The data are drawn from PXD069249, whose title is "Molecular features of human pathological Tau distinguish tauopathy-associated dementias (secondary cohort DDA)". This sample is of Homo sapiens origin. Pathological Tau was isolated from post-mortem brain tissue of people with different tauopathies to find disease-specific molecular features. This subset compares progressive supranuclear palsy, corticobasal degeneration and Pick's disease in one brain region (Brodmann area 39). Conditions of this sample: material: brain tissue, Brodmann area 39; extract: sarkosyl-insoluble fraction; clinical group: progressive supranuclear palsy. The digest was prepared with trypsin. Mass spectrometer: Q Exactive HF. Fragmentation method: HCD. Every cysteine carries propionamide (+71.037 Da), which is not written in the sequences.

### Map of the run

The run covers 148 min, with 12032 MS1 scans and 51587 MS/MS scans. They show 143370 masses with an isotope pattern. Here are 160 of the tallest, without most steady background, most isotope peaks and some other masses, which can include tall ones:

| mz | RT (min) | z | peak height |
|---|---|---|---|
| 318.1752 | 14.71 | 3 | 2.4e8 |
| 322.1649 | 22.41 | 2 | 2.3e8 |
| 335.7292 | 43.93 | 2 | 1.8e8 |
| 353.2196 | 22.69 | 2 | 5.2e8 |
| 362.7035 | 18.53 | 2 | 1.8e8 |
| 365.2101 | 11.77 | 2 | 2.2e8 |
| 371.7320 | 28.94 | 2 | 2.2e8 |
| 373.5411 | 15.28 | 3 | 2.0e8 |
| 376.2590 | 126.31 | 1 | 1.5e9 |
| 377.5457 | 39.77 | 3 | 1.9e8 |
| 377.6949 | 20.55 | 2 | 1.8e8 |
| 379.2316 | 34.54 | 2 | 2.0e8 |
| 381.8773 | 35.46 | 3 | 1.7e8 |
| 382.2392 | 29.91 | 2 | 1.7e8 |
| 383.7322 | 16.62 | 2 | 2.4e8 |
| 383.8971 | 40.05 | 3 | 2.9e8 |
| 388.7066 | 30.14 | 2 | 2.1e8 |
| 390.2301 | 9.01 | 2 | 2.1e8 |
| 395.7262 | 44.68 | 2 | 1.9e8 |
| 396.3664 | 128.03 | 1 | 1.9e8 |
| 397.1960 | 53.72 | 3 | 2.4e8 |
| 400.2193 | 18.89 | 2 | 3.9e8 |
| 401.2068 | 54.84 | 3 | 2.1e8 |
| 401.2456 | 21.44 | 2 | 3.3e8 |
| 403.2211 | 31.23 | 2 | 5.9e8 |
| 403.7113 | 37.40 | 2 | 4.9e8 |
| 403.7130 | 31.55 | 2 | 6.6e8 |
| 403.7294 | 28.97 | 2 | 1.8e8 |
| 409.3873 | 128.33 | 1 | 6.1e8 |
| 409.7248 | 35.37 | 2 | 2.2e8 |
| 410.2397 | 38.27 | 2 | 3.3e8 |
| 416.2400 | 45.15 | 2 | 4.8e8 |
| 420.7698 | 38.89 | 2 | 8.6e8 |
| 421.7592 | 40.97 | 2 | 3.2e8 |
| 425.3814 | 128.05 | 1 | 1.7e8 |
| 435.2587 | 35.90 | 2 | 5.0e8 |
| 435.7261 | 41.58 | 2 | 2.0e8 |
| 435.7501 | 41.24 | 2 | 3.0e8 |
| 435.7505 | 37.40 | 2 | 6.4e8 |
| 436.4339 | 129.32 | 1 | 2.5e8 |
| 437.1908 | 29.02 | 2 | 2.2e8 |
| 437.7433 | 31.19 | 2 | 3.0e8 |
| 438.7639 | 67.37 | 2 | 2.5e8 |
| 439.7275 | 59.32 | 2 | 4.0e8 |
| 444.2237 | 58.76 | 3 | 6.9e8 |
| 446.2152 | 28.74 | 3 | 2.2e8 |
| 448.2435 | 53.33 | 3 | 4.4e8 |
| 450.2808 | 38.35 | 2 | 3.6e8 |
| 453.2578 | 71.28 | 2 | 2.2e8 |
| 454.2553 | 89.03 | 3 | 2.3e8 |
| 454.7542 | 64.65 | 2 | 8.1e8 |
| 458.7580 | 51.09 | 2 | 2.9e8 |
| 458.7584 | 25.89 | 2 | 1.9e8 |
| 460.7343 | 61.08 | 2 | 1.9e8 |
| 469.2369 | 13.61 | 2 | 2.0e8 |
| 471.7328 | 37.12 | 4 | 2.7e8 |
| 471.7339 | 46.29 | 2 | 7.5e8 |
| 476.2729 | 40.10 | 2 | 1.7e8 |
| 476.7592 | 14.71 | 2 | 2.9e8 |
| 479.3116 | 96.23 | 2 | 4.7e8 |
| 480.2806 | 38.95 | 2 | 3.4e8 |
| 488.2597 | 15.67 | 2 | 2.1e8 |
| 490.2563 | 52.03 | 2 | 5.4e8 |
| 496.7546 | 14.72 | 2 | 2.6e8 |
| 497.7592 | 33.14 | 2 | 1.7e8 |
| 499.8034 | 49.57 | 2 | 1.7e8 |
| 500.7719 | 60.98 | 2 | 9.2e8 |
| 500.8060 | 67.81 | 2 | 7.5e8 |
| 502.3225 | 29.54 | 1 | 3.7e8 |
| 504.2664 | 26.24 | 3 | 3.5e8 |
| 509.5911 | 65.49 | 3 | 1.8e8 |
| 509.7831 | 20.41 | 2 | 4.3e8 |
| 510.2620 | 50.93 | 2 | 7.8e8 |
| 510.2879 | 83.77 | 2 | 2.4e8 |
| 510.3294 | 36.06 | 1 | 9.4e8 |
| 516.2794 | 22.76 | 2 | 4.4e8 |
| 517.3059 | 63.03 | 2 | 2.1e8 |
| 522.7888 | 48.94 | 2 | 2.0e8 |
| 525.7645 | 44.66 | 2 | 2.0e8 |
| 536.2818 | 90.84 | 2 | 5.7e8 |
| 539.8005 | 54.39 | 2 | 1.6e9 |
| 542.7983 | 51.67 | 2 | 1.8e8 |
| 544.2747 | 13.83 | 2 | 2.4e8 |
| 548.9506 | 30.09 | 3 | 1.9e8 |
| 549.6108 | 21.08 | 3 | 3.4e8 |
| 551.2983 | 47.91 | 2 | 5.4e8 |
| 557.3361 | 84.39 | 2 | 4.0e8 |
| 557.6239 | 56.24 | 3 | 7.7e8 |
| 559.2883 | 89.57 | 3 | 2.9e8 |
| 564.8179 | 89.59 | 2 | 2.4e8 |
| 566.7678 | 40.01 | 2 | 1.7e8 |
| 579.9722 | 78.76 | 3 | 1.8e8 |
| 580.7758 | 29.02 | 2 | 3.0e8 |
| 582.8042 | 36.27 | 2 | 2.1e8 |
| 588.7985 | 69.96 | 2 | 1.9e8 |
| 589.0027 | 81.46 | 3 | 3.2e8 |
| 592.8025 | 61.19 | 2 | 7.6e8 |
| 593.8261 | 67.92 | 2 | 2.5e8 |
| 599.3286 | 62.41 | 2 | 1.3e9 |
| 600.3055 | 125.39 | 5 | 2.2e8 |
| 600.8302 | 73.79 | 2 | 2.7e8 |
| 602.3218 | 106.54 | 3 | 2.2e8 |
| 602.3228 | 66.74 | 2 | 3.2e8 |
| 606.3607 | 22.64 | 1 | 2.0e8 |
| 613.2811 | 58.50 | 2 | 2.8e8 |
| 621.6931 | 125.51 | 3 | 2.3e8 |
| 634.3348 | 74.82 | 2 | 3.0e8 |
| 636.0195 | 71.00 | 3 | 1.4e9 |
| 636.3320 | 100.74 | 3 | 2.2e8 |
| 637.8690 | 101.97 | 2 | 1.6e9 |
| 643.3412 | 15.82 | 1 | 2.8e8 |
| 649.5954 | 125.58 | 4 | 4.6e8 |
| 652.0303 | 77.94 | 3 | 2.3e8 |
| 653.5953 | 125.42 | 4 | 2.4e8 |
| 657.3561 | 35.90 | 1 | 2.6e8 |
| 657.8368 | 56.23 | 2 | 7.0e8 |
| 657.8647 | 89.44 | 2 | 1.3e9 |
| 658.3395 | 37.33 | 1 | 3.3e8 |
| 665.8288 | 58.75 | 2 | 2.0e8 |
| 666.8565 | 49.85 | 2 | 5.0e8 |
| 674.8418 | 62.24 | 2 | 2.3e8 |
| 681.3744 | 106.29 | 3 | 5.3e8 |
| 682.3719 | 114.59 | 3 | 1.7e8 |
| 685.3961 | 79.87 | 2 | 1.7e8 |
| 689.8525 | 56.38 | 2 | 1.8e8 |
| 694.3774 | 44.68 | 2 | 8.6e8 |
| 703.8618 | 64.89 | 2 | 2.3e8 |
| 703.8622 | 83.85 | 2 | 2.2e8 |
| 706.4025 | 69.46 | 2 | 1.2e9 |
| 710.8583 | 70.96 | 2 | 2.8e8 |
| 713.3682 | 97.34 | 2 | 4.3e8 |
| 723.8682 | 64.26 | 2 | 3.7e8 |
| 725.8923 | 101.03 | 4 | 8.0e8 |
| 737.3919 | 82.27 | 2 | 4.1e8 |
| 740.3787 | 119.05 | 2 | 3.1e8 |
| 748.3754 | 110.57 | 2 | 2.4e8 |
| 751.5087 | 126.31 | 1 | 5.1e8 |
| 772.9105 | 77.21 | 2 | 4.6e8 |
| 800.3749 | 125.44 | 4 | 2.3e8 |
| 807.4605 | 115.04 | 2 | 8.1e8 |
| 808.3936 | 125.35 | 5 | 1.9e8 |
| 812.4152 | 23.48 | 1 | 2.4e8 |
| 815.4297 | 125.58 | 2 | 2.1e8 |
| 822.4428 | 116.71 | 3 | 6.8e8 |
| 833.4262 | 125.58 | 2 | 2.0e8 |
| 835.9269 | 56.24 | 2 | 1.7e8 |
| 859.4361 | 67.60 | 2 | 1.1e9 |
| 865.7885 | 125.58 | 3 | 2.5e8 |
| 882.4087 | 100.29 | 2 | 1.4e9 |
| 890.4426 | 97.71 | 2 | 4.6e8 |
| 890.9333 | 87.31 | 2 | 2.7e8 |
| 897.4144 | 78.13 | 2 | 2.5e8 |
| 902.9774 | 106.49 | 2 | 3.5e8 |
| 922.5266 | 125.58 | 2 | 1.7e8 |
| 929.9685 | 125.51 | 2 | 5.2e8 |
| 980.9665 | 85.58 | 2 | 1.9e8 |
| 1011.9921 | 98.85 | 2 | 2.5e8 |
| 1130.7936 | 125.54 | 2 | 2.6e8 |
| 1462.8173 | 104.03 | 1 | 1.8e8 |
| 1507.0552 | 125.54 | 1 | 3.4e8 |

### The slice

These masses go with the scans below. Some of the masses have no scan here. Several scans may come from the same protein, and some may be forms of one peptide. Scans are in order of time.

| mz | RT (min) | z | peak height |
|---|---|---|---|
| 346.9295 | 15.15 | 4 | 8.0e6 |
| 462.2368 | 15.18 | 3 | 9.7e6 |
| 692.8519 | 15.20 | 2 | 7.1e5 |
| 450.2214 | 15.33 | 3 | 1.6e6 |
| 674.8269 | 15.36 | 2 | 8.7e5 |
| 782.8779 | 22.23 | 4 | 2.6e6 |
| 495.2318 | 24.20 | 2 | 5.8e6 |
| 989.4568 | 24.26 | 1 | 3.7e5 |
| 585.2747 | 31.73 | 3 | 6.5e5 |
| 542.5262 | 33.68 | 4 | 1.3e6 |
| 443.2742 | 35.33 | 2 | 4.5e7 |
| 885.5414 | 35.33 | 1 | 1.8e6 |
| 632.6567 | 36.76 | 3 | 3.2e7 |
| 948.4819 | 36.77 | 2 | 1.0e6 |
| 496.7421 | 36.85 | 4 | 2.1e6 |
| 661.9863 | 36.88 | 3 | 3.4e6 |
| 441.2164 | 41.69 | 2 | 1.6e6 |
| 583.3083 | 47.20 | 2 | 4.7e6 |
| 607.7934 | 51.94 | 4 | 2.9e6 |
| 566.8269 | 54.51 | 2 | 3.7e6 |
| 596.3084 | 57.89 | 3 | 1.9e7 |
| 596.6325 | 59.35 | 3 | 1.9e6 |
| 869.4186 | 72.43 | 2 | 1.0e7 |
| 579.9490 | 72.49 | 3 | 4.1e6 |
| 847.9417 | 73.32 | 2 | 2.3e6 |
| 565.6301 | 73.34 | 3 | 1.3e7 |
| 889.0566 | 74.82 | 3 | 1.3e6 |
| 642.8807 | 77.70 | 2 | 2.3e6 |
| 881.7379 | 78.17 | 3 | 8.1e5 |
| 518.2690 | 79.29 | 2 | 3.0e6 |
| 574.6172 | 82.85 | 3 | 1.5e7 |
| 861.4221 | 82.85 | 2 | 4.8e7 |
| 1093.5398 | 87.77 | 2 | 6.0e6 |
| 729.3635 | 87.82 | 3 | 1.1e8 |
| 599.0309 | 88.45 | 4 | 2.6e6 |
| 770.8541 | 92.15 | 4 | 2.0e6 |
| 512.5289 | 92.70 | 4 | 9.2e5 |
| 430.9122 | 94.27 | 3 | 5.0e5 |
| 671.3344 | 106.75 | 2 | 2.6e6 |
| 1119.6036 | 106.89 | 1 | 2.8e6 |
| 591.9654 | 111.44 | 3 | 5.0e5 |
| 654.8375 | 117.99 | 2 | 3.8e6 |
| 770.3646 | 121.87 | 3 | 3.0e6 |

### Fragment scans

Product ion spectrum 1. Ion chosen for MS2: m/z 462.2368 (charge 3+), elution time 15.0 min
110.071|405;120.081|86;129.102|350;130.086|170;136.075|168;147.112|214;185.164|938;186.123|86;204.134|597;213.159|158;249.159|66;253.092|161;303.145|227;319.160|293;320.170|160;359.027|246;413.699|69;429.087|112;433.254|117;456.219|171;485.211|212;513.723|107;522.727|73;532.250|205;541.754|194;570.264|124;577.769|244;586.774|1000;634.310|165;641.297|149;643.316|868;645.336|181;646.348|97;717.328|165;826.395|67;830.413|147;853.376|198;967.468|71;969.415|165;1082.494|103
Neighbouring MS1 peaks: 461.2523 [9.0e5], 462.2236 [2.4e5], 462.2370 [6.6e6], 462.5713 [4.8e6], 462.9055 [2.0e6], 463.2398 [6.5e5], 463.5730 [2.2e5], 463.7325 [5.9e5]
Annotation: imm H 110.071; y1-H2O+ 129.102; y1-NH3+ 130.086; imm Y 136.075; y1+ 147.112; a2+ 185.164; y2-H2O+ 186.123; y2+ 204.134; b2+ 213.159; int(HD) 253.092; y3+ 319.160; int(YR) 320.170; int(LYR) 433.254; y4+ 456.219; int(YRPD) 532.250; y10-H2O++ 577.769; y10++ 586.774; y11-H2O++ 634.310; y6+ 641.297; y11++ 643.316; y8+ 853.376
Candidate: VLYRPDGQHDGK
Chance of being right: 99%
From: Contactin-1 (CNTN1, Q12860)

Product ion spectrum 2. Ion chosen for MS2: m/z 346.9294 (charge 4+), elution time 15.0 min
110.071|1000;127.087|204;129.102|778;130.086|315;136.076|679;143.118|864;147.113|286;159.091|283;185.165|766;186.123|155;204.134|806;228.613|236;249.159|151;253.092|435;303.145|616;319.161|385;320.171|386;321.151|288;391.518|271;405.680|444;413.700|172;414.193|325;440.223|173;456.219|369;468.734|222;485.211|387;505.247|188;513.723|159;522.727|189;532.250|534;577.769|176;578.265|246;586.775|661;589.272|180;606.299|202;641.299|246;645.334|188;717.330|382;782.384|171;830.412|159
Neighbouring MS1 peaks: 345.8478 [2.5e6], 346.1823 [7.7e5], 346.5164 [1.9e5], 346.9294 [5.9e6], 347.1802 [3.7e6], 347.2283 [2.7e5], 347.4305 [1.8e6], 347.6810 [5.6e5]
Same neutral mass as scan 1, at another charge and at about the same time. Shared peaks include scan 1's y1+, y2+, y3+, y4+, y6+ and y10++.
Annotation: imm H 110.071; y1-H2O+ 129.102; y1-NH3+ 130.086; imm Y 136.076; y1+ 147.113; a2+ 185.165; y2-H2O+ 186.123; y2+ 204.134; y4++ 228.613; int(HD) 253.092; y3+ 319.161; int(YR) 320.171; y6++ 321.151; y10+++ 391.518; y4+ 456.219; y9++ 505.247; int(YRPD) 532.250; y10-H2O++ 577.769; y10-NH3++ 578.265; y10++ 586.775; y6+ 641.299
Candidate: VLYRPDGQHDGK
Chance of being right: 99%
From: Contactin-1 (CNTN1, Q12860)

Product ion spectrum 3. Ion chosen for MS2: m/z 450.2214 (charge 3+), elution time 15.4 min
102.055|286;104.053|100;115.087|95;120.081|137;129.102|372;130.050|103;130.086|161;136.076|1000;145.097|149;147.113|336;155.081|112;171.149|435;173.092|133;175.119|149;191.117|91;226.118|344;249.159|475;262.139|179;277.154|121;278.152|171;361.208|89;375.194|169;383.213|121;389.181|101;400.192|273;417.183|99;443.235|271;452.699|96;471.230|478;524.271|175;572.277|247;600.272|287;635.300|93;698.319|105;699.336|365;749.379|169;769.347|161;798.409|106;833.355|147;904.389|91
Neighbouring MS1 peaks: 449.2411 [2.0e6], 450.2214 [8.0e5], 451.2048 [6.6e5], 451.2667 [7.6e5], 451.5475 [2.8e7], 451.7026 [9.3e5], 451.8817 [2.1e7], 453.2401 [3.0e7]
Annotation: imm E 102.055; y1-H2O+ 129.102; y1-NH3+ 130.086; imm Y 136.076; y1+ 147.113; y2+ 262.139; y3+ 361.208; y6++ 375.194; int(PQY) 389.181; b4+ 400.192; a5+ 443.235; b5+ 471.230; y4+ 524.271; a6+ 572.277; b6+ 600.272; y5-NH3+ 635.300; y6+ 749.379
Candidate: RGEGAEPQYVDK
Chance of being right: 99%
From: Fructosamine-3-kinase (FN3K, Q9H479)

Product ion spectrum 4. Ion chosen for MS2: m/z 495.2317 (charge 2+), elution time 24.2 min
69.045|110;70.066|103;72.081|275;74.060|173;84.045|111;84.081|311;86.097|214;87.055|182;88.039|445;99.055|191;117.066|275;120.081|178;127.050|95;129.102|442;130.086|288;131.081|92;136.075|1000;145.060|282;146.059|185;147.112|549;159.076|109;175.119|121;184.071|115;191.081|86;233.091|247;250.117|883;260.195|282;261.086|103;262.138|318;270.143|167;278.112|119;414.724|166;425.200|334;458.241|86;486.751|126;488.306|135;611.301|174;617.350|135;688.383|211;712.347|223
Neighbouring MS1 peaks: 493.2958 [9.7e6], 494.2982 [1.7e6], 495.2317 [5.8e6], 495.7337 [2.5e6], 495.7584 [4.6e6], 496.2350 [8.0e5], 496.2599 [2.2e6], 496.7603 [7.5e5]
Annotation: imm V 72.081; imm T 74.060; imm K-NH3 84.081; a1+ 87.055; imm D 88.039; y1-H2O+ 129.102; y1-NH3+ 130.086; imm Y 136.075; y1+ 147.112; a2+ 250.117; b2-NH3+ 261.086; y2+ 262.138; b2+ 278.112; y3+ 425.200; y5+ 611.301; y6+ 712.347
Candidate: NYTSVYDK
Chance of being right: 99%
From: Guanine deaminase (GDA, Q9Y2T3)

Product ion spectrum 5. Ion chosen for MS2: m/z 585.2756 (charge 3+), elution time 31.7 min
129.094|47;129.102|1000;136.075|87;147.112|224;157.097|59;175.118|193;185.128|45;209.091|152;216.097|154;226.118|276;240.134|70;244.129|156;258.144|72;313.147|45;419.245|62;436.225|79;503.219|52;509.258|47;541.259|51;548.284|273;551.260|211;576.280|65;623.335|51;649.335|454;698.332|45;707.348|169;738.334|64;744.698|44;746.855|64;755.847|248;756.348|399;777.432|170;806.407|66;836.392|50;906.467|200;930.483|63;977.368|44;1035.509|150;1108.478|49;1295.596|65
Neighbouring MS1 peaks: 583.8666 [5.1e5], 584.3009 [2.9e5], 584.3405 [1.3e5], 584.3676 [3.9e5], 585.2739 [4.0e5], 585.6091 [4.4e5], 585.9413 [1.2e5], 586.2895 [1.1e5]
Annotation: y1+ 175.118; int(SQ) 216.097; b2-H2O+ 226.118; int(EK-H2O) 240.134; b2+ 244.129; int(EK) 258.144; b3-H2O+ 313.147; y3+ 419.245; y8-H2O++ 509.258; y4+ 548.284; y5+ 649.335; y12-H2O++ 746.855; y12++ 755.847; y12++ isotope 756.348; y6+ 777.432; y7+ 906.467; y8+ 1035.509; y10+ 1295.596
Candidate: DKSQMEEEKTEMIR
Chance of being right: 99%
From: 1-phosphatidylinositol 4,5-bisphosphate phosphodiesterase beta-1 (PLCB1, Q9NQ66)

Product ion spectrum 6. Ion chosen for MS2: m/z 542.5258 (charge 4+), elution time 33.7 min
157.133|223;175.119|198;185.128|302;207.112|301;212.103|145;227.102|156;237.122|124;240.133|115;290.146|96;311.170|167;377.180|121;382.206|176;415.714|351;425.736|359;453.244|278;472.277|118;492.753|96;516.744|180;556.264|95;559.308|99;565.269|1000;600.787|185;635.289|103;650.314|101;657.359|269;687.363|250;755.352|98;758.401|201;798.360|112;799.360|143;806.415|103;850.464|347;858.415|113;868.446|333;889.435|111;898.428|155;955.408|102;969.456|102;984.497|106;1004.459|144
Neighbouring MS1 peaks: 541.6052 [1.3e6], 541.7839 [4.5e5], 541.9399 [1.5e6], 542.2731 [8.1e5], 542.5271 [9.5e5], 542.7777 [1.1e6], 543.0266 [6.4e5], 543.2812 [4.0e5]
Annotation: y1+ 175.119; int(AAP) 240.133; y2+ 290.146; int(PNV) 311.170; y12+++ 377.180; int(APNV) 382.206; y9++ 415.714; y11++ 516.744; y12-H2O++ 556.264; b12-H2O++ 559.308; y12++ 565.269; y13++ 600.787; y14++ 650.314; b7+ 657.359; b9+ 868.446
Candidate: IKTDGAAPNVAPSDVGGGGGRN[Deamidated]R
Chance of being right: 90%
From: Contactin-1 (CNTN1, Q12860)

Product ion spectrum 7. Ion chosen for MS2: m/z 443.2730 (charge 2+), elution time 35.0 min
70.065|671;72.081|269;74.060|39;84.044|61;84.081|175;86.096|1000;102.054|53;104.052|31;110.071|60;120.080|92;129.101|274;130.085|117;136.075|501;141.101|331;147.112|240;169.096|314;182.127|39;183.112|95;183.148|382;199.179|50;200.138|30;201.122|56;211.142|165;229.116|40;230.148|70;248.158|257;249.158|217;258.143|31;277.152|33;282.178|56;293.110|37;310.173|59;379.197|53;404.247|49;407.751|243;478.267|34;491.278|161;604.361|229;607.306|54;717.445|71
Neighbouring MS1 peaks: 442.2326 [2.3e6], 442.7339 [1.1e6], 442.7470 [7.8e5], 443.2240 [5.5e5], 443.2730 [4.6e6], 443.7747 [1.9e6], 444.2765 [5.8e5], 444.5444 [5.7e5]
Annotation: imm P 70.065; imm V 72.081; imm T 74.060; imm K-NH3 84.081; imm L/I 86.096; y1-H2O+ 129.101; y1-NH3+ 130.085; a2+ 141.101; y1+ 147.112; b2+ 169.096; int(IS-H2O) 183.112; int(PI-CO) 183.148; int(IS) 201.122; int(PI) 211.142; y2-H2O+ 230.148; y2+ 248.158; int(ISG) 258.143; b3+ 282.178; y4+ 404.247; y8++ 407.751; y5+ 491.278; y6+ 604.361; y7+ 717.445
Candidate: APIISGVTK
Chance of being right: 99%
From: Tubulin polymerization-promoting protein (TPPP, O94811)

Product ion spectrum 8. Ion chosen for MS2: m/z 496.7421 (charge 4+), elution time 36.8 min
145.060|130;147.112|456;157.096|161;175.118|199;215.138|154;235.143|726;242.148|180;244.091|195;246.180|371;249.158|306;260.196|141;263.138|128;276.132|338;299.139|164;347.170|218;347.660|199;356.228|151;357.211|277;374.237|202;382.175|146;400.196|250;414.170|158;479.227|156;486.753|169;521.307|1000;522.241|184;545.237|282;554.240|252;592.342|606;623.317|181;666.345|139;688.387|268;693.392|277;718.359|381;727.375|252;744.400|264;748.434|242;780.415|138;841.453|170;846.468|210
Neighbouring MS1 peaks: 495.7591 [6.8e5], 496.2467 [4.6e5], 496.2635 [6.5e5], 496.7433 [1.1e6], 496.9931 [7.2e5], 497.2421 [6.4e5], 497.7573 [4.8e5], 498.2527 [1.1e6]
Annotation: y1+ 147.112; a2+ 235.143; y2+ 246.180; b2+ 263.138; int(FQ) 276.132; int(AFQ) 347.170; y3-H2O+ 356.228; y3-NH3+ 357.211; y3+ 374.237; b3+ 400.196; y4+ 521.307; b9-H2O++ 545.237; b9++ 554.240; y5+ 592.342; y6+ 693.392; y7+ 780.415
Candidate: YVHKDETM[Oxidation]SPSTAFQVK
Chance of being right: 99%
From: Contactin-1 (CNTN1, Q12860)

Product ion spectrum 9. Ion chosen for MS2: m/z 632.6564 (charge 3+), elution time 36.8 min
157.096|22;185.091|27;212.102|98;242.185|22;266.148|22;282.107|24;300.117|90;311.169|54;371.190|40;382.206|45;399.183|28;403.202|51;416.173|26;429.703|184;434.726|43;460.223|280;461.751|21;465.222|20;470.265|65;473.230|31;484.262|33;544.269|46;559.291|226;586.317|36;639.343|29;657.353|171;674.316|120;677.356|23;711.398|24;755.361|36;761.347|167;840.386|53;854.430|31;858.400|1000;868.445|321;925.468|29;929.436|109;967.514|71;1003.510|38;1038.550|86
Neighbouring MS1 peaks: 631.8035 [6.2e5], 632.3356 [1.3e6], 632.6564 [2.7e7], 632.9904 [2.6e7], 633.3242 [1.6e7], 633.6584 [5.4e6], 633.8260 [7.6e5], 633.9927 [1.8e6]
Relative to scan 6, the neutral mass is about 271.13 Da lighter. The peaks in common include scan 6's b7+ and b9+. Moved by the same mass, divided by the ion's charge: scan 6's y12++ to 429.703 (y10++ here), y13++ to 465.222 (y11++ here).
Annotation: int(VG) 157.096; int(PS) 185.091; int(PN) 212.102; b2+ 242.185; int(PSD-H2O) 282.107; int(PSD) 300.117; int(PNV) 311.169; int(APNV) 382.206; int(PSDV) 399.183; y5+ 403.202; y10++ 429.703; b9++ 434.726; y6+ 460.223; y11++ 465.222; b10++ 484.262; y7+ 559.291; b6+ 586.317; b7-H2O+ 639.343; b7+ 657.353; y8+ 674.316; y9+ 761.347; y10-H2O+ 840.386; y10+ 858.400; b9+ 868.445; y11+ 929.436; b10+ 967.514; b11+ 1038.550
Candidate: IKTDGAAPNVAPSDVGGGGGR
Chance of being right: 99%
From: Contactin-1 (CNTN1, Q12860)

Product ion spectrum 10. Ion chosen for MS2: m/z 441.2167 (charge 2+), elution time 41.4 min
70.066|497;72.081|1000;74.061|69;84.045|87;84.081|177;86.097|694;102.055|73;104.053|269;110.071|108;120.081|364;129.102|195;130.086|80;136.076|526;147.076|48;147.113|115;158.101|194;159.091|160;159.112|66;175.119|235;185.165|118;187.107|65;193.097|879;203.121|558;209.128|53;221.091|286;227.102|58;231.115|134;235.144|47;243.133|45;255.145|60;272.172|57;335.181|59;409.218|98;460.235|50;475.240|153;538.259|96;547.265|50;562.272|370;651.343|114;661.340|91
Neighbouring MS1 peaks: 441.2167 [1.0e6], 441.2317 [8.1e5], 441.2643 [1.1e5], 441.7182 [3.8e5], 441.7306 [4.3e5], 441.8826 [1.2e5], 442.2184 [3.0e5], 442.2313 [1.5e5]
Annotation: imm V 72.081; imm Y 136.076; imm W 159.091; int(VS-CO) 159.112; y1+ 175.119; int(VS) 187.107; a2+ 193.097; b2+ 221.091; y4+ 475.240; y5+ 562.272; y6+ 661.340
Candidate: GYVSGWGR
Chance of being right: 98%
From: Haptoglobin (HP, P00738) (or a close relative)

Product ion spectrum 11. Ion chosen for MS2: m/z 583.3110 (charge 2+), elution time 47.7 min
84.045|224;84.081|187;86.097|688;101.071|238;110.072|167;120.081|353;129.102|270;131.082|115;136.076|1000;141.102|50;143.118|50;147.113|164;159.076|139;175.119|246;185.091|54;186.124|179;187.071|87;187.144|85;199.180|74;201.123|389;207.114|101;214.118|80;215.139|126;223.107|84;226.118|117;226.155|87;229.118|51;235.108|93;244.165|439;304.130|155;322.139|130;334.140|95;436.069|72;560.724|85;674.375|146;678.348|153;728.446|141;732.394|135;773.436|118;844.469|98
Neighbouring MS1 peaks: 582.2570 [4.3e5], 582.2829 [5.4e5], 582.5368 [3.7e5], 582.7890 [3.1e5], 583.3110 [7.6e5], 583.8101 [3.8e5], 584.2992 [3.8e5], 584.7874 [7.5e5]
Annotation: imm E-H2O 84.045; imm K-NH3 84.081; imm L/I 86.097; y1-H2O+ 129.102; a2+ 131.082; imm Y 136.076; y1+ 147.113; b2+ 159.076; int(TI-CO) 187.144; int(YA-CO) 207.114; int(TI) 215.139; y2-H2O+ 226.155; int(YA) 235.108; y2+ 244.165; b3-H2O+ 304.130; b3+ 322.139; y6+ 674.375; y7+ 773.436; y8+ 844.469
Candidate: ASYAVSETIPK
Chance of being right: 99%
From: Xaa-Pro aminopeptidase 1 (XPNPEP1, Q9NQW7)

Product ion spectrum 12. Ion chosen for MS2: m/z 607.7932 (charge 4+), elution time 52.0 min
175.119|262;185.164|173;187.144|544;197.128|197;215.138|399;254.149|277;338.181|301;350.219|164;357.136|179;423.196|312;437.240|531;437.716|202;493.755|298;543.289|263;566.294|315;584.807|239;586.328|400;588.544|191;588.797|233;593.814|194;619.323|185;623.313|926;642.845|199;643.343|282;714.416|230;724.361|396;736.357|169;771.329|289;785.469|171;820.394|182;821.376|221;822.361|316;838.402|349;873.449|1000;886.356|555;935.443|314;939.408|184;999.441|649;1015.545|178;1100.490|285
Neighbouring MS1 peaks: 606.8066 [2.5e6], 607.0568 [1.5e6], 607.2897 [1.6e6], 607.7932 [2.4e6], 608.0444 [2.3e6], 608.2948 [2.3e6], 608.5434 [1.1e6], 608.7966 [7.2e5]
Annotation: y1+ 175.119; a2+ 185.164; y2+ 338.181; b3+ 350.219; b9++ 493.755; b10++ 543.289; y4+ 566.294; b11-H2O++ 584.807; b11++ 593.814; y5+ 623.313; y6+ 724.361; b7+ 736.357; y7-H2O+ 820.394; y7-NH3+ 821.376; y7+ 838.402
Candidate: VLHEAEGHIVTCETNTGEVYR
Chance of being right: 99%
From: Small nuclear ribonucleoprotein Sm D3 (SNRPD3, P62318)

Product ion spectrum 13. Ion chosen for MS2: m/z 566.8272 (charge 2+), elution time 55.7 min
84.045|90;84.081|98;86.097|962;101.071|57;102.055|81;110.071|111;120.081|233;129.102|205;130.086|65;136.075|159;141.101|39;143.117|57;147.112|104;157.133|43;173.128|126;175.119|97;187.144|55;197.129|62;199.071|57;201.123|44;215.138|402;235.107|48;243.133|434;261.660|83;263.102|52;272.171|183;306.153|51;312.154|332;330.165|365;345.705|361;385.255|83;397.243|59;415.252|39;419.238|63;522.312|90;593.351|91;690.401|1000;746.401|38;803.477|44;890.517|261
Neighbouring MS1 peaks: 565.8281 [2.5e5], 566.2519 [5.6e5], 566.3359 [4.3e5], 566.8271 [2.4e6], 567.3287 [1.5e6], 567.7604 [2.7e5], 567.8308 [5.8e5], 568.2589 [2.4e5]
Annotation: imm E-H2O 84.045; imm L/I 86.097; imm E 102.055; imm H 110.071; int(SL-CO) 173.128; y1+ 175.119; int(SL) 201.123; a2+ 215.138; b2+ 243.133; y2+ 272.171; int(PAH) 306.153; b3-H2O+ 312.154; b3+ 330.165; y6++ 345.705; y3+ 385.255; int(LPAH) 419.238; y4+ 522.312; y5+ 593.351; y6+ 690.401; y8+ 890.517
Candidate: LESLPAHLPR
Chance of being right: 99%
From: Oligodendrocyte-myelin glycoprotein (OMG, P23515)

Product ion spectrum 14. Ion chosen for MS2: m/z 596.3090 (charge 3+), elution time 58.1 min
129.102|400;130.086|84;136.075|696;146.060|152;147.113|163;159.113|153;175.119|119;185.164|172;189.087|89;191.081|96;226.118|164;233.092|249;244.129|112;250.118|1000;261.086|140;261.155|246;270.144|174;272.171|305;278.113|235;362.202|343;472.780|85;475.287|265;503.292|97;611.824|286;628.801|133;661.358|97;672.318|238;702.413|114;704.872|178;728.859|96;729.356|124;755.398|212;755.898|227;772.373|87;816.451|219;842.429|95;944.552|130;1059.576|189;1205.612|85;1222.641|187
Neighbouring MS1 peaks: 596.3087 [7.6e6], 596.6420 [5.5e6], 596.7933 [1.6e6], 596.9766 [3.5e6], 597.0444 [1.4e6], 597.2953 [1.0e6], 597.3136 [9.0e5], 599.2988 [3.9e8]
Relative to scan 4, this peptide measures about 797.46 Da heavier. Recurring here: scan 4's b2+ and y1+. Shifted by that mass: that scan's y2+ to 1059.576 (y9+ here), y3+ to 1222.641 (y10+ here).
Annotation: y1-H2O+ 129.102; y1-NH3+ 130.086; imm Y 136.075; y1+ 147.113; int(TS) 189.087; y2-NH3+ 244.129; a2+ 250.118; b2-NH3+ 261.086; y2+ 261.155; b2+ 278.113; y3+ 362.202; y8++ 472.780; y4+ 475.287; y10++ 611.824; y11++ 661.358; y6+ 702.413; y12++ 704.872; y13++ 755.398; y13++ isotope 755.898; y7+ 816.451; y8+ 944.552; y9+ 1059.576; y10-NH3+ 1205.612; y10+ 1222.641
Candidate: NYTSVYDKNNLLTNK
Chance of being right: 90%
From: Guanine deaminase (GDA, Q9Y2T3)

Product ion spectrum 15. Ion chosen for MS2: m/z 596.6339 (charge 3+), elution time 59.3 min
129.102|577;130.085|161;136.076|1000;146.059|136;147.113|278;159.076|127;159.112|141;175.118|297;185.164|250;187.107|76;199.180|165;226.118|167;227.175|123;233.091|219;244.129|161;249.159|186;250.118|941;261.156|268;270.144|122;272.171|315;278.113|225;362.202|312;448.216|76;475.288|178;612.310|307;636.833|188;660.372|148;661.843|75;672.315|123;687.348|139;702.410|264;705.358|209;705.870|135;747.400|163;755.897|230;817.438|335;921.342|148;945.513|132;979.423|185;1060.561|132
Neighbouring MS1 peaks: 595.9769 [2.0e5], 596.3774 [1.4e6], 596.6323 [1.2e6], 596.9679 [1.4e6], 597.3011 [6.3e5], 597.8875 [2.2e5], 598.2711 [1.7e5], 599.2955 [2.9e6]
Compared with scan 14, the neutral mass is about 0.97 Da heavier. Recurring here: scan 14's b2+, y1+, y2+, y3+, y4+ and y6+. Moved by the same mass, divided by the ion's charge: that scan's y7+ to 817.438, y9+ to 1060.561, y10++ to 612.310, y11++ to 661.843, y12++ to 705.358.
Annotation: y1-H2O+ 129.102; y1-NH3+ 130.085; imm Y 136.076; y1+ 147.113; int(SV-CO) 159.112; int(SV) 187.107; int(LL-CO) 199.180; int(LL) 227.175; y2-NH3+ 244.129; a2+ 250.118; y2+ 261.156; b2+ 278.113; y3+ 362.202; y4+ 475.288; y10++ 612.310; y11++ 661.843; y6+ 702.410; y12++ 705.358; y13++ 755.897; y7+ 817.438; y9+ 1060.561
Candidate: NYTSVYDKN[Deamidated]NLLTNK
Chance of being right: 90%
Other contenders: NYTSVYDKNN[Deamidated]LLTNK, 5%
From: Guanine deaminase (GDA, Q9Y2T3)

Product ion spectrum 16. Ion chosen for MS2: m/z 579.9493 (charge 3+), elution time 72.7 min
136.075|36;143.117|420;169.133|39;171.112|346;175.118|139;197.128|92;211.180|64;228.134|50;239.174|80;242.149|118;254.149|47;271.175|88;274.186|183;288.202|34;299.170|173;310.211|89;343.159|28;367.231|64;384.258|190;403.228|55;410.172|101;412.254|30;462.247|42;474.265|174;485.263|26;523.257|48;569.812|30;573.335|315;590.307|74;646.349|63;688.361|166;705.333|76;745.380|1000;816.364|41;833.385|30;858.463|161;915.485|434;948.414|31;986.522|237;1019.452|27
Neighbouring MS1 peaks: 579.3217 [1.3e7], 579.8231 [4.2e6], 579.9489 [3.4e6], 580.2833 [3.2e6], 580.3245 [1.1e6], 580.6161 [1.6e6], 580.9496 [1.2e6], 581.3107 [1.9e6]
Annotation: imm Y 136.075; y1+ 175.118; y2-NH3+ 271.175; y2+ 288.202; b3+ 410.172; y3+ 462.247; b4+ 523.257; y4+ 590.307; y5+ 705.333; y6-NH3+ 816.364; y6+ 833.385; y7+ 948.414; y8+ 1019.452
Candidate: YVM[Oxidation]LPVADQDQCIR
Chance of being right: 90%
From: Haptoglobin (HP, P00738)
Apparently also in the isolation window: GLAGLGDVAEVR [z=2] - b2+ 171.112; b3+ 242.149; y2+ 274.186; b4+ 299.170; y3+ 403.228; b5+ 412.254; y4+ 474.265; y5+ 573.335; y6+ 688.361; y7+ 745.380; y8+ 858.463; y9+ 915.485; y10+ 986.522

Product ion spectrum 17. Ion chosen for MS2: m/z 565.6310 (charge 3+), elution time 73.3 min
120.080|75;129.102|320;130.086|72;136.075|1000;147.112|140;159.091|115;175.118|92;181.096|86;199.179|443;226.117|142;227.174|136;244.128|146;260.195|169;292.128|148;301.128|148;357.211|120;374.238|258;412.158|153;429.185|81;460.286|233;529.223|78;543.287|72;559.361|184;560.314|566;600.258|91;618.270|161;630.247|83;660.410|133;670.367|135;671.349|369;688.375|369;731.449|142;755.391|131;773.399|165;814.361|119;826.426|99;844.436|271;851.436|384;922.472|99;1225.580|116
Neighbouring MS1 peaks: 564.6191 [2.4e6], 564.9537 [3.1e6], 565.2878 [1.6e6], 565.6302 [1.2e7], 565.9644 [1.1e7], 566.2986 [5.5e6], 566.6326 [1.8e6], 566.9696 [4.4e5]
Annotation: y1-H2O+ 129.102; y1-NH3+ 130.086; imm Y 136.075; y1+ 147.112; imm W 159.091; a2+ 199.179; b2+ 227.174; int(DK) 244.128; y2+ 260.195; int(YQ) 292.128; int(WN) 301.128; y3-NH3+ 357.211; y3+ 374.238; int(QWN) 429.185; y4-NH3+ 543.287; y4+ 560.314; y5-NH3+ 671.349; y5+ 688.375; b7-H2O+ 755.391; b7+ 773.399; b8-H2O+ 826.426; b8+ 844.436; y6+ 851.436; y7+ 922.472; y10+ 1225.580
Candidate: LLDKSDTAYQWNLK
Chance of being right: 99%
From: Oligodendrocyte-myelin glycoprotein (OMG, P23515)

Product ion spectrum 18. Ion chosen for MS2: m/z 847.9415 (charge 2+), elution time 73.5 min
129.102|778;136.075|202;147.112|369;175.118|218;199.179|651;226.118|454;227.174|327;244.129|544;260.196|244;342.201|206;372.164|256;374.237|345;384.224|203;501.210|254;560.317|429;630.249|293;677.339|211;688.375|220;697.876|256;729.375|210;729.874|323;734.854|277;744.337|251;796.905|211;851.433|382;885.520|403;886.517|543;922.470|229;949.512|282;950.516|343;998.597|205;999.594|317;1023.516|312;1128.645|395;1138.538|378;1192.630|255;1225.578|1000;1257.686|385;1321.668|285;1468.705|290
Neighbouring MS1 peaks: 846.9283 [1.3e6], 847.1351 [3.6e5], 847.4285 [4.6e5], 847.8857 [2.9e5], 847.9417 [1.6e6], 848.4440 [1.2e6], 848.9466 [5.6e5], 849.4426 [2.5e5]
Same neutral mass as scan 17, in a different charge state and at about the same time. Recurring here: that scan's y1+, y2+, y3+, y4+, y5+, y6+, y7+ and y10+.
Annotation: y1-H2O+ 129.102; imm Y 136.075; y1+ 147.112; a2+ 199.179; b2+ 227.174; int(DK) 244.129; y2+ 260.196; b3+ 342.201; y3+ 374.237; y4+ 560.317; y11++ 677.339; y5+ 688.375; y12++ 734.854; y6+ 851.433; y7+ 922.470; y8+ 1023.516; y9+ 1138.538; y10+ 1225.578; y12+ 1468.705
Candidate: LLDKSDTAYQWNLK
Chance of being right: 99%
From: Oligodendrocyte-myelin glycoprotein (OMG, P23515)
Apparently also in the isolation window: FSHEEIAM[Oxidation]ATVTALR [z=2] - y1+ 175.118; b3+ 372.164; b4+ 501.210; b5+ 630.249; y9+ 949.512

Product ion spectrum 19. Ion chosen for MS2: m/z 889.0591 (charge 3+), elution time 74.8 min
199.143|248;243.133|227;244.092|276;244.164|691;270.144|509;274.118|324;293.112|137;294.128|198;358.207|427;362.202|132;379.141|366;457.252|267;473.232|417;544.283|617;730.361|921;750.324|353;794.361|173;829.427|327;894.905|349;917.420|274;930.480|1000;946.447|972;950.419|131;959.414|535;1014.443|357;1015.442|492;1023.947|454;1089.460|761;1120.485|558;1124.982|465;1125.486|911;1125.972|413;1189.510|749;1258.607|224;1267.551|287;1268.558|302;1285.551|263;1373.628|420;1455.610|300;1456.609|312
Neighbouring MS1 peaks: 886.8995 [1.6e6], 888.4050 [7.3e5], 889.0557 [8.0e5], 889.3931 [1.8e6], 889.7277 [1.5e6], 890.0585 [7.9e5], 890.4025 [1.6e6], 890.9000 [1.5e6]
Annotation: y2+ 244.164; b3-H2O+ 270.144; y3+ 358.207; y4+ 473.232; y15++ 894.905; y8+ 917.420; y16-H2O++ 950.419; y16++ 959.414; y17-NH3++ 1015.442; y17++ 1023.947; y18++ 1089.460; y19++ 1124.982; y19++ isotope 1125.486; y20++ 1189.510
Candidate: SSIEAMEESDRPCEISEIDDNPK
Chance of being right: 90%
From: Opalin (OPALIN, Q96PE5)

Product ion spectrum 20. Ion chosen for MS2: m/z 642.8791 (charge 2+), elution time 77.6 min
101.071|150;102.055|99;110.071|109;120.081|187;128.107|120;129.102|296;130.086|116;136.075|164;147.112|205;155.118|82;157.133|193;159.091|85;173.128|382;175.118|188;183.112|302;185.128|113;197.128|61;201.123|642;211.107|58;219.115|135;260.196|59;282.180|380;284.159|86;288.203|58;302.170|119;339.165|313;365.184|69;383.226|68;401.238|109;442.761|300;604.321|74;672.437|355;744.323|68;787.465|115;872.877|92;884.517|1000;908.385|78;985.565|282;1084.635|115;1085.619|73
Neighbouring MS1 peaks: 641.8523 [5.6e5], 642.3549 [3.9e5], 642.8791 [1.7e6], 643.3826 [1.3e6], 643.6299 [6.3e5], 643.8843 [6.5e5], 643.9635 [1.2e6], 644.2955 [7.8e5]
Annotation: a2+ 173.128; y1+ 175.118; b2-H2O+ 183.112; b2+ 201.123; b3-H2O+ 282.180; int(TVT-H2O) 284.159; y2+ 288.203; int(TVT) 302.170; b4-H2O+ 383.226; b4+ 401.238; y8++ 442.761; y6+ 672.437; y7+ 787.465; y8+ 884.517; y9+ 985.565; y10+ 1084.635
Candidate: VTVTPDGTLIIR
Chance of being right: 99%
From: Contactin-2 (CNTN2, Q02246)

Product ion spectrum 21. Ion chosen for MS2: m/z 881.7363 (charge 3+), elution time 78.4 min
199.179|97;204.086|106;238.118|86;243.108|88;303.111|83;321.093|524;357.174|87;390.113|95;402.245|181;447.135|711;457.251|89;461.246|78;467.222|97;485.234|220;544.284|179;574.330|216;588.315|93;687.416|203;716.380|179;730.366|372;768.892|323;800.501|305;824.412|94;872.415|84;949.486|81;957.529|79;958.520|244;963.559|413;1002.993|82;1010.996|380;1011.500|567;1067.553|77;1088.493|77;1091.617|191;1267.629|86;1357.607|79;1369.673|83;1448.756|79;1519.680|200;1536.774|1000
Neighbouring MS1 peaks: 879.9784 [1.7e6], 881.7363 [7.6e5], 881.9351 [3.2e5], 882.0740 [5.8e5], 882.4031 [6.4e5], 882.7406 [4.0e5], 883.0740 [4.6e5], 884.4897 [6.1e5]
Annotation: int(CGA) 303.111; b2+ 321.093; int(PSAT) 357.174; y3+ 402.245; int(PSATQ) 485.234; y5+ 588.315; y14++ 768.892; y15-NH3++ 824.412; y8-NH3+ 949.486; y19++ 1010.996; y19++ isotope 1011.500; y9+ 1067.553; y11+ 1267.629; y14+ 1536.774
Candidate: [Acetyl]-MM[Oxidation]CGAPSATQPATAETQHIADQVR
Chance of being right: 65%
Other contenders: [Acetyl]-M[Oxidation]MCGAPSATQPATAETQHIADQVR, 25%
From: Cystatin-B (CSTB, P04080)

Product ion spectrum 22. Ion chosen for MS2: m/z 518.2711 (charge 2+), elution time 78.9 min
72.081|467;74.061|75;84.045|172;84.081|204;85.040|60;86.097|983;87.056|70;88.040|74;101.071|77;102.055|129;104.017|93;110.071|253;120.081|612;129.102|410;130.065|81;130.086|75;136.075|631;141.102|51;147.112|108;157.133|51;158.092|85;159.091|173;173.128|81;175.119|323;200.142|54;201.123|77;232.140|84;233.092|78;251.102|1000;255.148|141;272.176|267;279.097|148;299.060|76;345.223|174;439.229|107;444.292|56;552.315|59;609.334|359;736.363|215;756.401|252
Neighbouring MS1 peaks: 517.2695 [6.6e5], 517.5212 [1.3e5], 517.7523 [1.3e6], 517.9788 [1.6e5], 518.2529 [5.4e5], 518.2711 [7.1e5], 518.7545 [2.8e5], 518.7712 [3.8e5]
Annotation: imm T 74.061; imm E-H2O 84.045; imm L/I 86.097; imm E 102.055; y1-NH3+ 158.092; imm W 159.091; y1+ 175.119; a2+ 272.176; y6+ 736.363
Candidate: WISIMTER
Chance of being right: 90%
From: Annexin A2 (ANXA2, P07355) (or a close relative)
Apparently also in the isolation window: DYFGLTYR [z=2] - b2+ 279.097; y3+ 439.229; y4+ 552.315; y5+ 609.334; y6+ 756.401

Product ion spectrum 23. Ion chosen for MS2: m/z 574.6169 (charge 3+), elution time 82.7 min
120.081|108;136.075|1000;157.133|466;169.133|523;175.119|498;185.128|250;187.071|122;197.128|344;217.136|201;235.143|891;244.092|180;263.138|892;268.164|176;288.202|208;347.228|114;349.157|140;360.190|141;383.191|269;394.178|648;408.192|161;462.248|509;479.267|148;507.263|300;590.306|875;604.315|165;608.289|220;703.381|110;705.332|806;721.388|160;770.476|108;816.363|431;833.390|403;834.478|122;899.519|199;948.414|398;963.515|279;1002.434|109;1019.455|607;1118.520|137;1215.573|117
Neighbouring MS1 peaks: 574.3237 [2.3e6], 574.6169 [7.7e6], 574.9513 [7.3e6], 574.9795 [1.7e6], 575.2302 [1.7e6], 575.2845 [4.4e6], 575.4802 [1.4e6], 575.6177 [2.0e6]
Against scan 16, this peptide measures about 16.00 Da lighter. The peaks in common include that scan's y1+, y2+, y3+, y4+, y5+, y6+, y7+ and y8+. Shifted by that mass: that scan's b3+ to 394.178, b4+ to 507.263.
Annotation: imm Y 136.075; int(PV-CO) 169.133; y1+ 175.119; int(AD) 187.071; int(PV) 197.128; a2+ 235.143; int(DQ) 244.092; b2+ 263.138; int(PVA) 268.164; y2+ 288.202; int(PVAD) 383.191; b3+ 394.178; y6-H2O++ 408.192; y3+ 462.248; a4+ 479.267; b4+ 507.263; y4+ 590.306; b5+ 604.315; y10++ 608.289; b6+ 703.381; y5+ 705.332; y6-NH3+ 816.363; y6+ 833.390; y7+ 948.414; y8-NH3+ 1002.434; y8+ 1019.455; y9+ 1118.520; y10+ 1215.573
Candidate: YVMLPVADQDQCIR
Chance of being right: 99%
From: Haptoglobin (HP, P00738)

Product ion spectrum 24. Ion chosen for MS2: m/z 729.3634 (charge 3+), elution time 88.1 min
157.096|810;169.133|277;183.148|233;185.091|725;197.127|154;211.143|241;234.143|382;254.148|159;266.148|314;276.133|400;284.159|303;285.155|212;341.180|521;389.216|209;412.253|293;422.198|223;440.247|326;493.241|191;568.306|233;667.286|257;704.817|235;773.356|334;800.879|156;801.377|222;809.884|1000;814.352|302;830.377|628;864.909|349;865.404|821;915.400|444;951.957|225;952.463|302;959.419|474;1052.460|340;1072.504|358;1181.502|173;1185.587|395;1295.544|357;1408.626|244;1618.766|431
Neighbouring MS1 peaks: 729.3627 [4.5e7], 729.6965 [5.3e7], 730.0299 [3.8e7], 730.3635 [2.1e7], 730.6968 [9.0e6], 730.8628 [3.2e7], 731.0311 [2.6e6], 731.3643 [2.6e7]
Annotation: a2+ 157.096; int(PV-CO) 169.133; int(PI-CO) 183.148; b2+ 185.091; int(PV) 197.127; int(PI) 211.143; y2+ 234.143; int(PVG) 254.148; b3-H2O+ 266.148; b3+ 284.159; int(GVQ) 285.155; b4+ 341.180; a5+ 412.253; b5+ 440.247; y5+ 493.241; b6+ 568.306; y6+ 667.286; y12++ 704.817; y14-H2O++ 800.879; y14-NH3++ 801.377; y14++ 809.884; y7+ 814.352; y15-H2O++ 864.909; y15-NH3++ 865.404; y8+ 915.400; y17++ 951.957; y17++ isotope 952.463; y9+ 1052.460; y10+ 1181.502; y11+ 1295.544; y12+ 1408.626; y14+ 1618.766
Candidate: SPVGVQPILNEHTFCAGMSK
Chance of being right: 99%
From: Haptoglobin (HP, P00738)

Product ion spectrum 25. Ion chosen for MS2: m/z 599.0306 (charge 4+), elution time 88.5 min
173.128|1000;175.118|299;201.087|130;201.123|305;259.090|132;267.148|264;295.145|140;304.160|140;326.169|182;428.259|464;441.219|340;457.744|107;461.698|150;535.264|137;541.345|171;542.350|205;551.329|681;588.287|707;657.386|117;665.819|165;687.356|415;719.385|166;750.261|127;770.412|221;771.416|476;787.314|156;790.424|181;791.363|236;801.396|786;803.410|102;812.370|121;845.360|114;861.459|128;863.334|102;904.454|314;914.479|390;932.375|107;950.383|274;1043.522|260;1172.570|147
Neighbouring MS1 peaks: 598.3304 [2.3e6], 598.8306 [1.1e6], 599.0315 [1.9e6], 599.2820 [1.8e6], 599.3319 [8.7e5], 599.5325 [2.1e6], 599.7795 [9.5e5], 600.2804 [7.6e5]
Annotation: a2+ 173.128; y1+ 175.118; int(AE) 201.087; b2+ 201.123; int(EE) 259.090; y2+ 304.160; y3+ 441.219; y7++ 457.744; y4+ 588.287; y11++ 665.819; y5+ 687.356; b7+ 787.314; y6+ 801.396; b15-NH3++ 845.360; y7+ 914.479; b8-H2O+ 932.375; b8+ 950.383; y8+ 1043.522; y9+ 1172.570
Candidate: TVM[Oxidation]AHGCYLSAEELNVFHER
Chance of being right: 99%
From: Guanine deaminase (GDA, Q9Y2T3)

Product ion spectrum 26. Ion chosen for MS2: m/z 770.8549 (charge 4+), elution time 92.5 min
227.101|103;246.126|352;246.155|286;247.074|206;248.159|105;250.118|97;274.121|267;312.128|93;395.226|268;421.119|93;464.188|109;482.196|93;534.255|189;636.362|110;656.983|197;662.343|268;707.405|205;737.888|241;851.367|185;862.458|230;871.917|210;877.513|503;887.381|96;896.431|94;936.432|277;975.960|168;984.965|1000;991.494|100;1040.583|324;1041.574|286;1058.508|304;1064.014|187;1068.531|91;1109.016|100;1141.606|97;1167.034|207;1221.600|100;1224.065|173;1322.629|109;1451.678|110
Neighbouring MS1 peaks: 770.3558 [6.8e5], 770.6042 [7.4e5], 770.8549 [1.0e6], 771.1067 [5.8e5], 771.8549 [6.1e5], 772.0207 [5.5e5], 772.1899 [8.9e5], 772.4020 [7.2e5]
Annotation: int(PE) 227.101; a2+ 246.126; int(MD) 247.074; b2+ 274.121; int(CMD) 421.119; y4+ 534.255; y16+++ 656.983; y5+ 662.343; y7+ 862.458; y14++ 871.917; y15++ 936.432; y16-H2O++ 975.960; y16++ 984.965; y8+ 991.494; y17++ 1058.508; y18++ 1109.016; y10+ 1221.600; y11+ 1322.629; y12+ 1451.678
Candidate: VCMDLNDTFPEYKETTEESIKETER at M+2
Chance of being right: 95%
From: Guanine deaminase (GDA, Q9Y2T3)

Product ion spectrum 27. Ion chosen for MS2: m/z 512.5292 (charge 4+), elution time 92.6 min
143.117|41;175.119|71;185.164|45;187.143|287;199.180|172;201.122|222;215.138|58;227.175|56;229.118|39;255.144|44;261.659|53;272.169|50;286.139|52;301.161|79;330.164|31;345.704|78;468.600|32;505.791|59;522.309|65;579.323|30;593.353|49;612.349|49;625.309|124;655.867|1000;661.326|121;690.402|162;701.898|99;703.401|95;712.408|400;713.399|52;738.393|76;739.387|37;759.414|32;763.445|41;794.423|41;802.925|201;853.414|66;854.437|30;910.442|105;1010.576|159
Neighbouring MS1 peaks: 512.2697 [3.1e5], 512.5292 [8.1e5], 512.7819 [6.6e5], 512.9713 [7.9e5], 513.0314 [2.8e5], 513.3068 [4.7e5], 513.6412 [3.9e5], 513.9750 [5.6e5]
Against scan 13, the neutral mass is about 914.45 Da heavier. Recurring here: scan 13's y1+, y2+, y4+, y5+, y6+ and y6++.
Annotation: y1+ 175.119; a2+ 187.143; b2+ 215.138; y2-NH3+ 255.144; y4++ 261.659; y2+ 272.169; b3+ 330.164; y6++ 345.704; y4+ 522.309; y5+ 593.353; y6+ 690.402; y12++ 701.898; y13++ 759.414; y14-NH3++ 794.423; y14++ 802.925
Candidate: TLDISN[Deamidated]NRLESLPAHLPR
Chance of being right: 90%
Other contenders: TLDISNN[Deamidated]RLESLPAHLPR, 10%
From: Oligodendrocyte-myelin glycoprotein (OMG, P23515)

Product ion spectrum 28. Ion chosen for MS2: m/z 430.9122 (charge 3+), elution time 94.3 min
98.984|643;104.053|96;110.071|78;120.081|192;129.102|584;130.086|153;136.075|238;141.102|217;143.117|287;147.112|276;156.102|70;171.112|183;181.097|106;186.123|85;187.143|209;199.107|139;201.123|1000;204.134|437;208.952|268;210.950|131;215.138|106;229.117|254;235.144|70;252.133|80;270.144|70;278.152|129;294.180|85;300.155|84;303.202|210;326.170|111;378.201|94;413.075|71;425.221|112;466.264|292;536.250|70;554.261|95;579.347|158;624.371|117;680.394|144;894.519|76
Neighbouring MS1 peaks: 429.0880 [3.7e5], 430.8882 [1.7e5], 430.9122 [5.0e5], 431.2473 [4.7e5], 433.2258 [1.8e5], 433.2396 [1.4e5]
Annotation: y1-H2O+ 129.102; y1-NH3+ 130.086; imm Y 136.075; y1+ 147.112; int(PT-CO) 171.112; int(PT-H2O) 181.097; y2-H2O+ 186.123; int(TL-CO) 187.143; int(PT) 199.107; a2+ 201.123; y2+ 204.134; int(TL) 215.138; b2+ 229.117; int(APT-H2O) 252.133; int(APT) 270.144; b3+ 300.155; y3+ 303.202; int(TLY) 378.201; y4+ 466.264; y5+ 579.347; y6+ 680.394; y8+ 894.519
Candidate: DIAPTLTLYVGK
Chance of being right: 90%
From: Haptoglobin (HP, P00738) (or a close relative)

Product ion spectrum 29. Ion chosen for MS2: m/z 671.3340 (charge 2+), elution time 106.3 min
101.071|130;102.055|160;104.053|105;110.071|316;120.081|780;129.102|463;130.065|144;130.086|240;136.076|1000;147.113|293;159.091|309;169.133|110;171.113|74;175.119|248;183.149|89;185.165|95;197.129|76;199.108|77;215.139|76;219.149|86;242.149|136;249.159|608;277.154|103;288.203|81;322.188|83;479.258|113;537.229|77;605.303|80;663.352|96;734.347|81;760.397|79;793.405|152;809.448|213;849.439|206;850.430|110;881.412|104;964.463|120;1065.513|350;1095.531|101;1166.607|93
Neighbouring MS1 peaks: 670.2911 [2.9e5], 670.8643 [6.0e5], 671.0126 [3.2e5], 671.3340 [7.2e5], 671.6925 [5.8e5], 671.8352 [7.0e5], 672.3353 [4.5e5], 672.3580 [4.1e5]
Annotation: imm Q 101.071; imm F 120.081; imm Y 136.076; imm W 159.091; y1+ 175.119; int(IT-H2O) 197.129; int(IT) 215.139; a2+ 249.159; b2+ 277.154; y2+ 322.188; y5+ 663.352; y6+ 849.439; y7+ 964.463; y8+ 1065.513
Candidate: YITDWQNVFR
Chance of being right: 99%
From: Programmed cell death protein 6 (PDCD6, O75340)

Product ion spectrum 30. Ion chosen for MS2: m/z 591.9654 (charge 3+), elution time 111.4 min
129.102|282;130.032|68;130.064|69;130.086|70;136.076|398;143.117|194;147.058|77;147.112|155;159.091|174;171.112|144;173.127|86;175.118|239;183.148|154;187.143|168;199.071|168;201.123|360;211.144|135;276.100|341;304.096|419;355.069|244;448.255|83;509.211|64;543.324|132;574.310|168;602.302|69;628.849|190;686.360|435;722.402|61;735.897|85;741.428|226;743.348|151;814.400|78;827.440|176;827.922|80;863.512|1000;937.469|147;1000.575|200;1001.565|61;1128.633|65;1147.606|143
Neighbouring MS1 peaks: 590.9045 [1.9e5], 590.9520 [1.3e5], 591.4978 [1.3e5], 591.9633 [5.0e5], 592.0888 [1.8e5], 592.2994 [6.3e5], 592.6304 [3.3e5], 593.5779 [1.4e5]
Annotation: a1+ 147.058; y1+ 175.118; int(PL-CO) 183.148; int(PL) 211.144; a2+ 276.100; b2+ 304.096; y12++ 628.849; y13++ 686.360; y14++ 735.897; y7+ 863.512; y8+ 1000.575; y10+ 1128.633
Candidate: CEVN[Deamidated]GAGAHPLFAFLR
Chance of being right: 90%
From: Glutathione peroxidase 1 (GPX1, P07203)

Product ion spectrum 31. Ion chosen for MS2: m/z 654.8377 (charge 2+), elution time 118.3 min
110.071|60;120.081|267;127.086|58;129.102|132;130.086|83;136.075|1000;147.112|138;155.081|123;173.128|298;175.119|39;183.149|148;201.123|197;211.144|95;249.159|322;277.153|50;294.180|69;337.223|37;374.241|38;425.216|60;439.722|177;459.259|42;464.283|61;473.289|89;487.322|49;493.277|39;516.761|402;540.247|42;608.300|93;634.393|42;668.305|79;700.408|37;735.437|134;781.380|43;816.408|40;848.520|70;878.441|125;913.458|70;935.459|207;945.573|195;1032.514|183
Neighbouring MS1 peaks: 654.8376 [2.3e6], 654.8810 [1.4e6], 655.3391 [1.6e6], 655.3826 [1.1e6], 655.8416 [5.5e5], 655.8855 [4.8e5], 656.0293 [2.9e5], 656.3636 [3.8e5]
Annotation: imm F 120.081; int(PG-CO) 127.086; y1-H2O+ 129.102; y1-NH3+ 130.086; imm Y 136.075; y1+ 147.112; int(PG) 155.081; int(LP-CO) 183.149; int(LP) 211.144; a2+ 249.159; b2+ 277.153; y2+ 294.180; y3+ 425.216; y7++ 439.722; int(PGPLQ) 493.277; y9++ 516.761; y4+ 540.247; int(PGPLQD) 608.300; y5+ 668.305; y7+ 878.441; y8+ 935.459; y9+ 1032.514
Candidate: YLPGPLQDMFK
Chance of being right: 99%
From: Complexin-2 (CPLX2, Q6PUV4)
Apparently also in the isolation window: SLYPLTFIQVK [z=2] - b2+ 201.123; y3+ 374.241; y4+ 487.322; y5+ 634.393; y6+ 735.437; y7+ 848.520; y8+ 945.573

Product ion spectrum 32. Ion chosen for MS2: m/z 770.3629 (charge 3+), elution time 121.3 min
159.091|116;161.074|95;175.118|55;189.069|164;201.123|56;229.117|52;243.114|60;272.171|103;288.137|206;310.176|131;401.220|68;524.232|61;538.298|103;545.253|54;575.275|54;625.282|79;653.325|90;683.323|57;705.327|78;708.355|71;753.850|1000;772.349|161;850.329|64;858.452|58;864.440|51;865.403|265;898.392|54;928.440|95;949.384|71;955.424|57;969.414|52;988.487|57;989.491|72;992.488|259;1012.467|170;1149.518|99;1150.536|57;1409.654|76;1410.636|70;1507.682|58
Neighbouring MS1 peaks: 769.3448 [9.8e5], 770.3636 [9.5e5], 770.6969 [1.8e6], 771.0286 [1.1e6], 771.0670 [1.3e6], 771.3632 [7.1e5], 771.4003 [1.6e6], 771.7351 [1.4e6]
Annotation: a2+ 161.074; y1+ 175.118; b2+ 189.069; int(LS) 201.123; int(DL) 229.117; b3+ 288.137; b4+ 401.220; y4+ 538.298; int(PYHF) 545.253; y9++ 575.275; y5+ 653.325; y11++ 705.327; y12++ 753.850; y7+ 865.403; y14++ 898.392; y8+ 1012.467; y9+ 1149.518; y11+ 1409.654
Candidate: GMVLLCDPPYHFPDDLSYR
Chance of being right: 99%
From: Contactin-1 (CNTN1, Q12860)

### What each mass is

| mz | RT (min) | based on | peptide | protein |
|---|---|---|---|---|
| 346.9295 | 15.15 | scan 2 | VLYRPDGQHDGK | CNTN1 |
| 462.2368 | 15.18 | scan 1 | VLYRPDGQHDGK | CNTN1 |
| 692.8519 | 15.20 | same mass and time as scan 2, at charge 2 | VLYRPDGQHDGK | CNTN1 |
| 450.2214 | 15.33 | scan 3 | RGEGAEPQYVDK | FN3K |
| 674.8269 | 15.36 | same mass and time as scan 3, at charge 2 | RGEGAEPQYVDK | FN3K |
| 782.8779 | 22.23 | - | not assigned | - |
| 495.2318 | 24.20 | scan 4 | NYTSVYDK | GDA |
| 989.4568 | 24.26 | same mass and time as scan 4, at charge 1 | NYTSVYDK | GDA |
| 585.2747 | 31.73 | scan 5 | DKSQMEEEKTEMIR | PLCB1 |
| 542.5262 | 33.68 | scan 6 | IKTDGAAPNVAPSDVGGGGGRN[Deamidated]R | CNTN1 |
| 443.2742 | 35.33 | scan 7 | APIISGVTK | TPPP |
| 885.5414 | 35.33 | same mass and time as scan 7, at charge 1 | APIISGVTK | TPPP |
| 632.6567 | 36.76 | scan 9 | IKTDGAAPNVAPSDVGGGGGR | CNTN1 |
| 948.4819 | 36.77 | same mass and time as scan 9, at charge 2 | IKTDGAAPNVAPSDVGGGGGR | CNTN1 |
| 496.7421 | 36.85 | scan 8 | YVHKDETM[Oxidation]SPSTAFQVK | CNTN1 |
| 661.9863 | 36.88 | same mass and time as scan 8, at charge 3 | YVHKDETM[Oxidation]SPSTAFQVK | CNTN1 |
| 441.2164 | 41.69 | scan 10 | GYVSGWGR | HP (or a close relative) |
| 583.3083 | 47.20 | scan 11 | ASYAVSETIPK | XPNPEP1 |
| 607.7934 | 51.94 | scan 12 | VLHEAEGHIVTCETNTGEVYR | SNRPD3 |
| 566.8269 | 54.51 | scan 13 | LESLPAHLPR | OMG |
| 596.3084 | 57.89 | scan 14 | NYTSVYDKNNLLTNK | GDA |
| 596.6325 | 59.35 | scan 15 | NYTSVYDKN[Deamidated]NLLTNK (site uncertain) | GDA |
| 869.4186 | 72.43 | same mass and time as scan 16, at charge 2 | YVM[Oxidation]LPVADQDQCIR | HP |
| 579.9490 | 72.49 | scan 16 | YVM[Oxidation]LPVADQDQCIR | HP |
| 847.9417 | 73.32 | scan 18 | LLDKSDTAYQWNLK | OMG |
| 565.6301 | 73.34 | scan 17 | LLDKSDTAYQWNLK | OMG |
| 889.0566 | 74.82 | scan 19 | SSIEAMEESDRPCEISEIDDNPK | OPALIN |
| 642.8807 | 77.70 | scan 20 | VTVTPDGTLIIR | CNTN2 |
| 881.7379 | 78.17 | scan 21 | [Acetyl]-MM[Oxidation]CGAPSATQPATAETQHIADQVR (site uncertain) | CSTB |
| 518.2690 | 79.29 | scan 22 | WISIMTER | ANXA2 (or a close relative) |
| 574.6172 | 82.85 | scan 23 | YVMLPVADQDQCIR | HP |
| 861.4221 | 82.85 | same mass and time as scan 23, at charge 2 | YVMLPVADQDQCIR | HP |
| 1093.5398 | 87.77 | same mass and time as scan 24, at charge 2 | SPVGVQPILNEHTFCAGMSK | HP |
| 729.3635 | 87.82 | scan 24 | SPVGVQPILNEHTFCAGMSK | HP |
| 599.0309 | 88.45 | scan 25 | TVM[Oxidation]AHGCYLSAEELNVFHER | GDA |
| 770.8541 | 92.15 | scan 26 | VCMDLNDTFPEYKETTEESIKETER at M+2 | GDA |
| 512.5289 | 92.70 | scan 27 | TLDISN[Deamidated]NRLESLPAHLPR (site uncertain) | OMG |
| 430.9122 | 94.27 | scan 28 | DIAPTLTLYVGK | HP (or a close relative) |
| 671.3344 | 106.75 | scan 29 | YITDWQNVFR | PDCD6 |
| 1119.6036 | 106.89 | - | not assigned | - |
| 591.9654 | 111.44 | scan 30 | CEVN[Deamidated]GAGAHPLFAFLR | GPX1 |
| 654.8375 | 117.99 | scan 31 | YLPGPLQDMFK | CPLX2 |
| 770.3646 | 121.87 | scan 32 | GMVLLCDPPYHFPDDLSYR | CNTN1 |

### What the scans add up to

- Scans 1, 2, 6, 8, 9 and 32: 5 peptides of Contactin-1 (CNTN1, Q12860). These scans cover residues 153-171, 699-721, 767-783 and 942-953 of its 1018 residues.
- Scans 4, 14, 15, 25 and 26: 4 peptides of Guanine deaminase (GDA, Q9Y2T3). These scans cover residues 169-193 and 260-294 of its 454 residues.
- Scans 10, 16, 23, 24 and 28: 4 peptides of Haptoglobin (HP, P00738). These scans cover residues 216-227, 279-286, 298-311 and 326-345 of its 406 residues. 2 of the peptides could also come from a close relative.
- Scans 13, 17, 18 and 27: 3 peptides of Oligodendrocyte-myelin glycoprotein (OMG, P23515). These scans cover residues 82-99 and 113-126 of its 440 residues.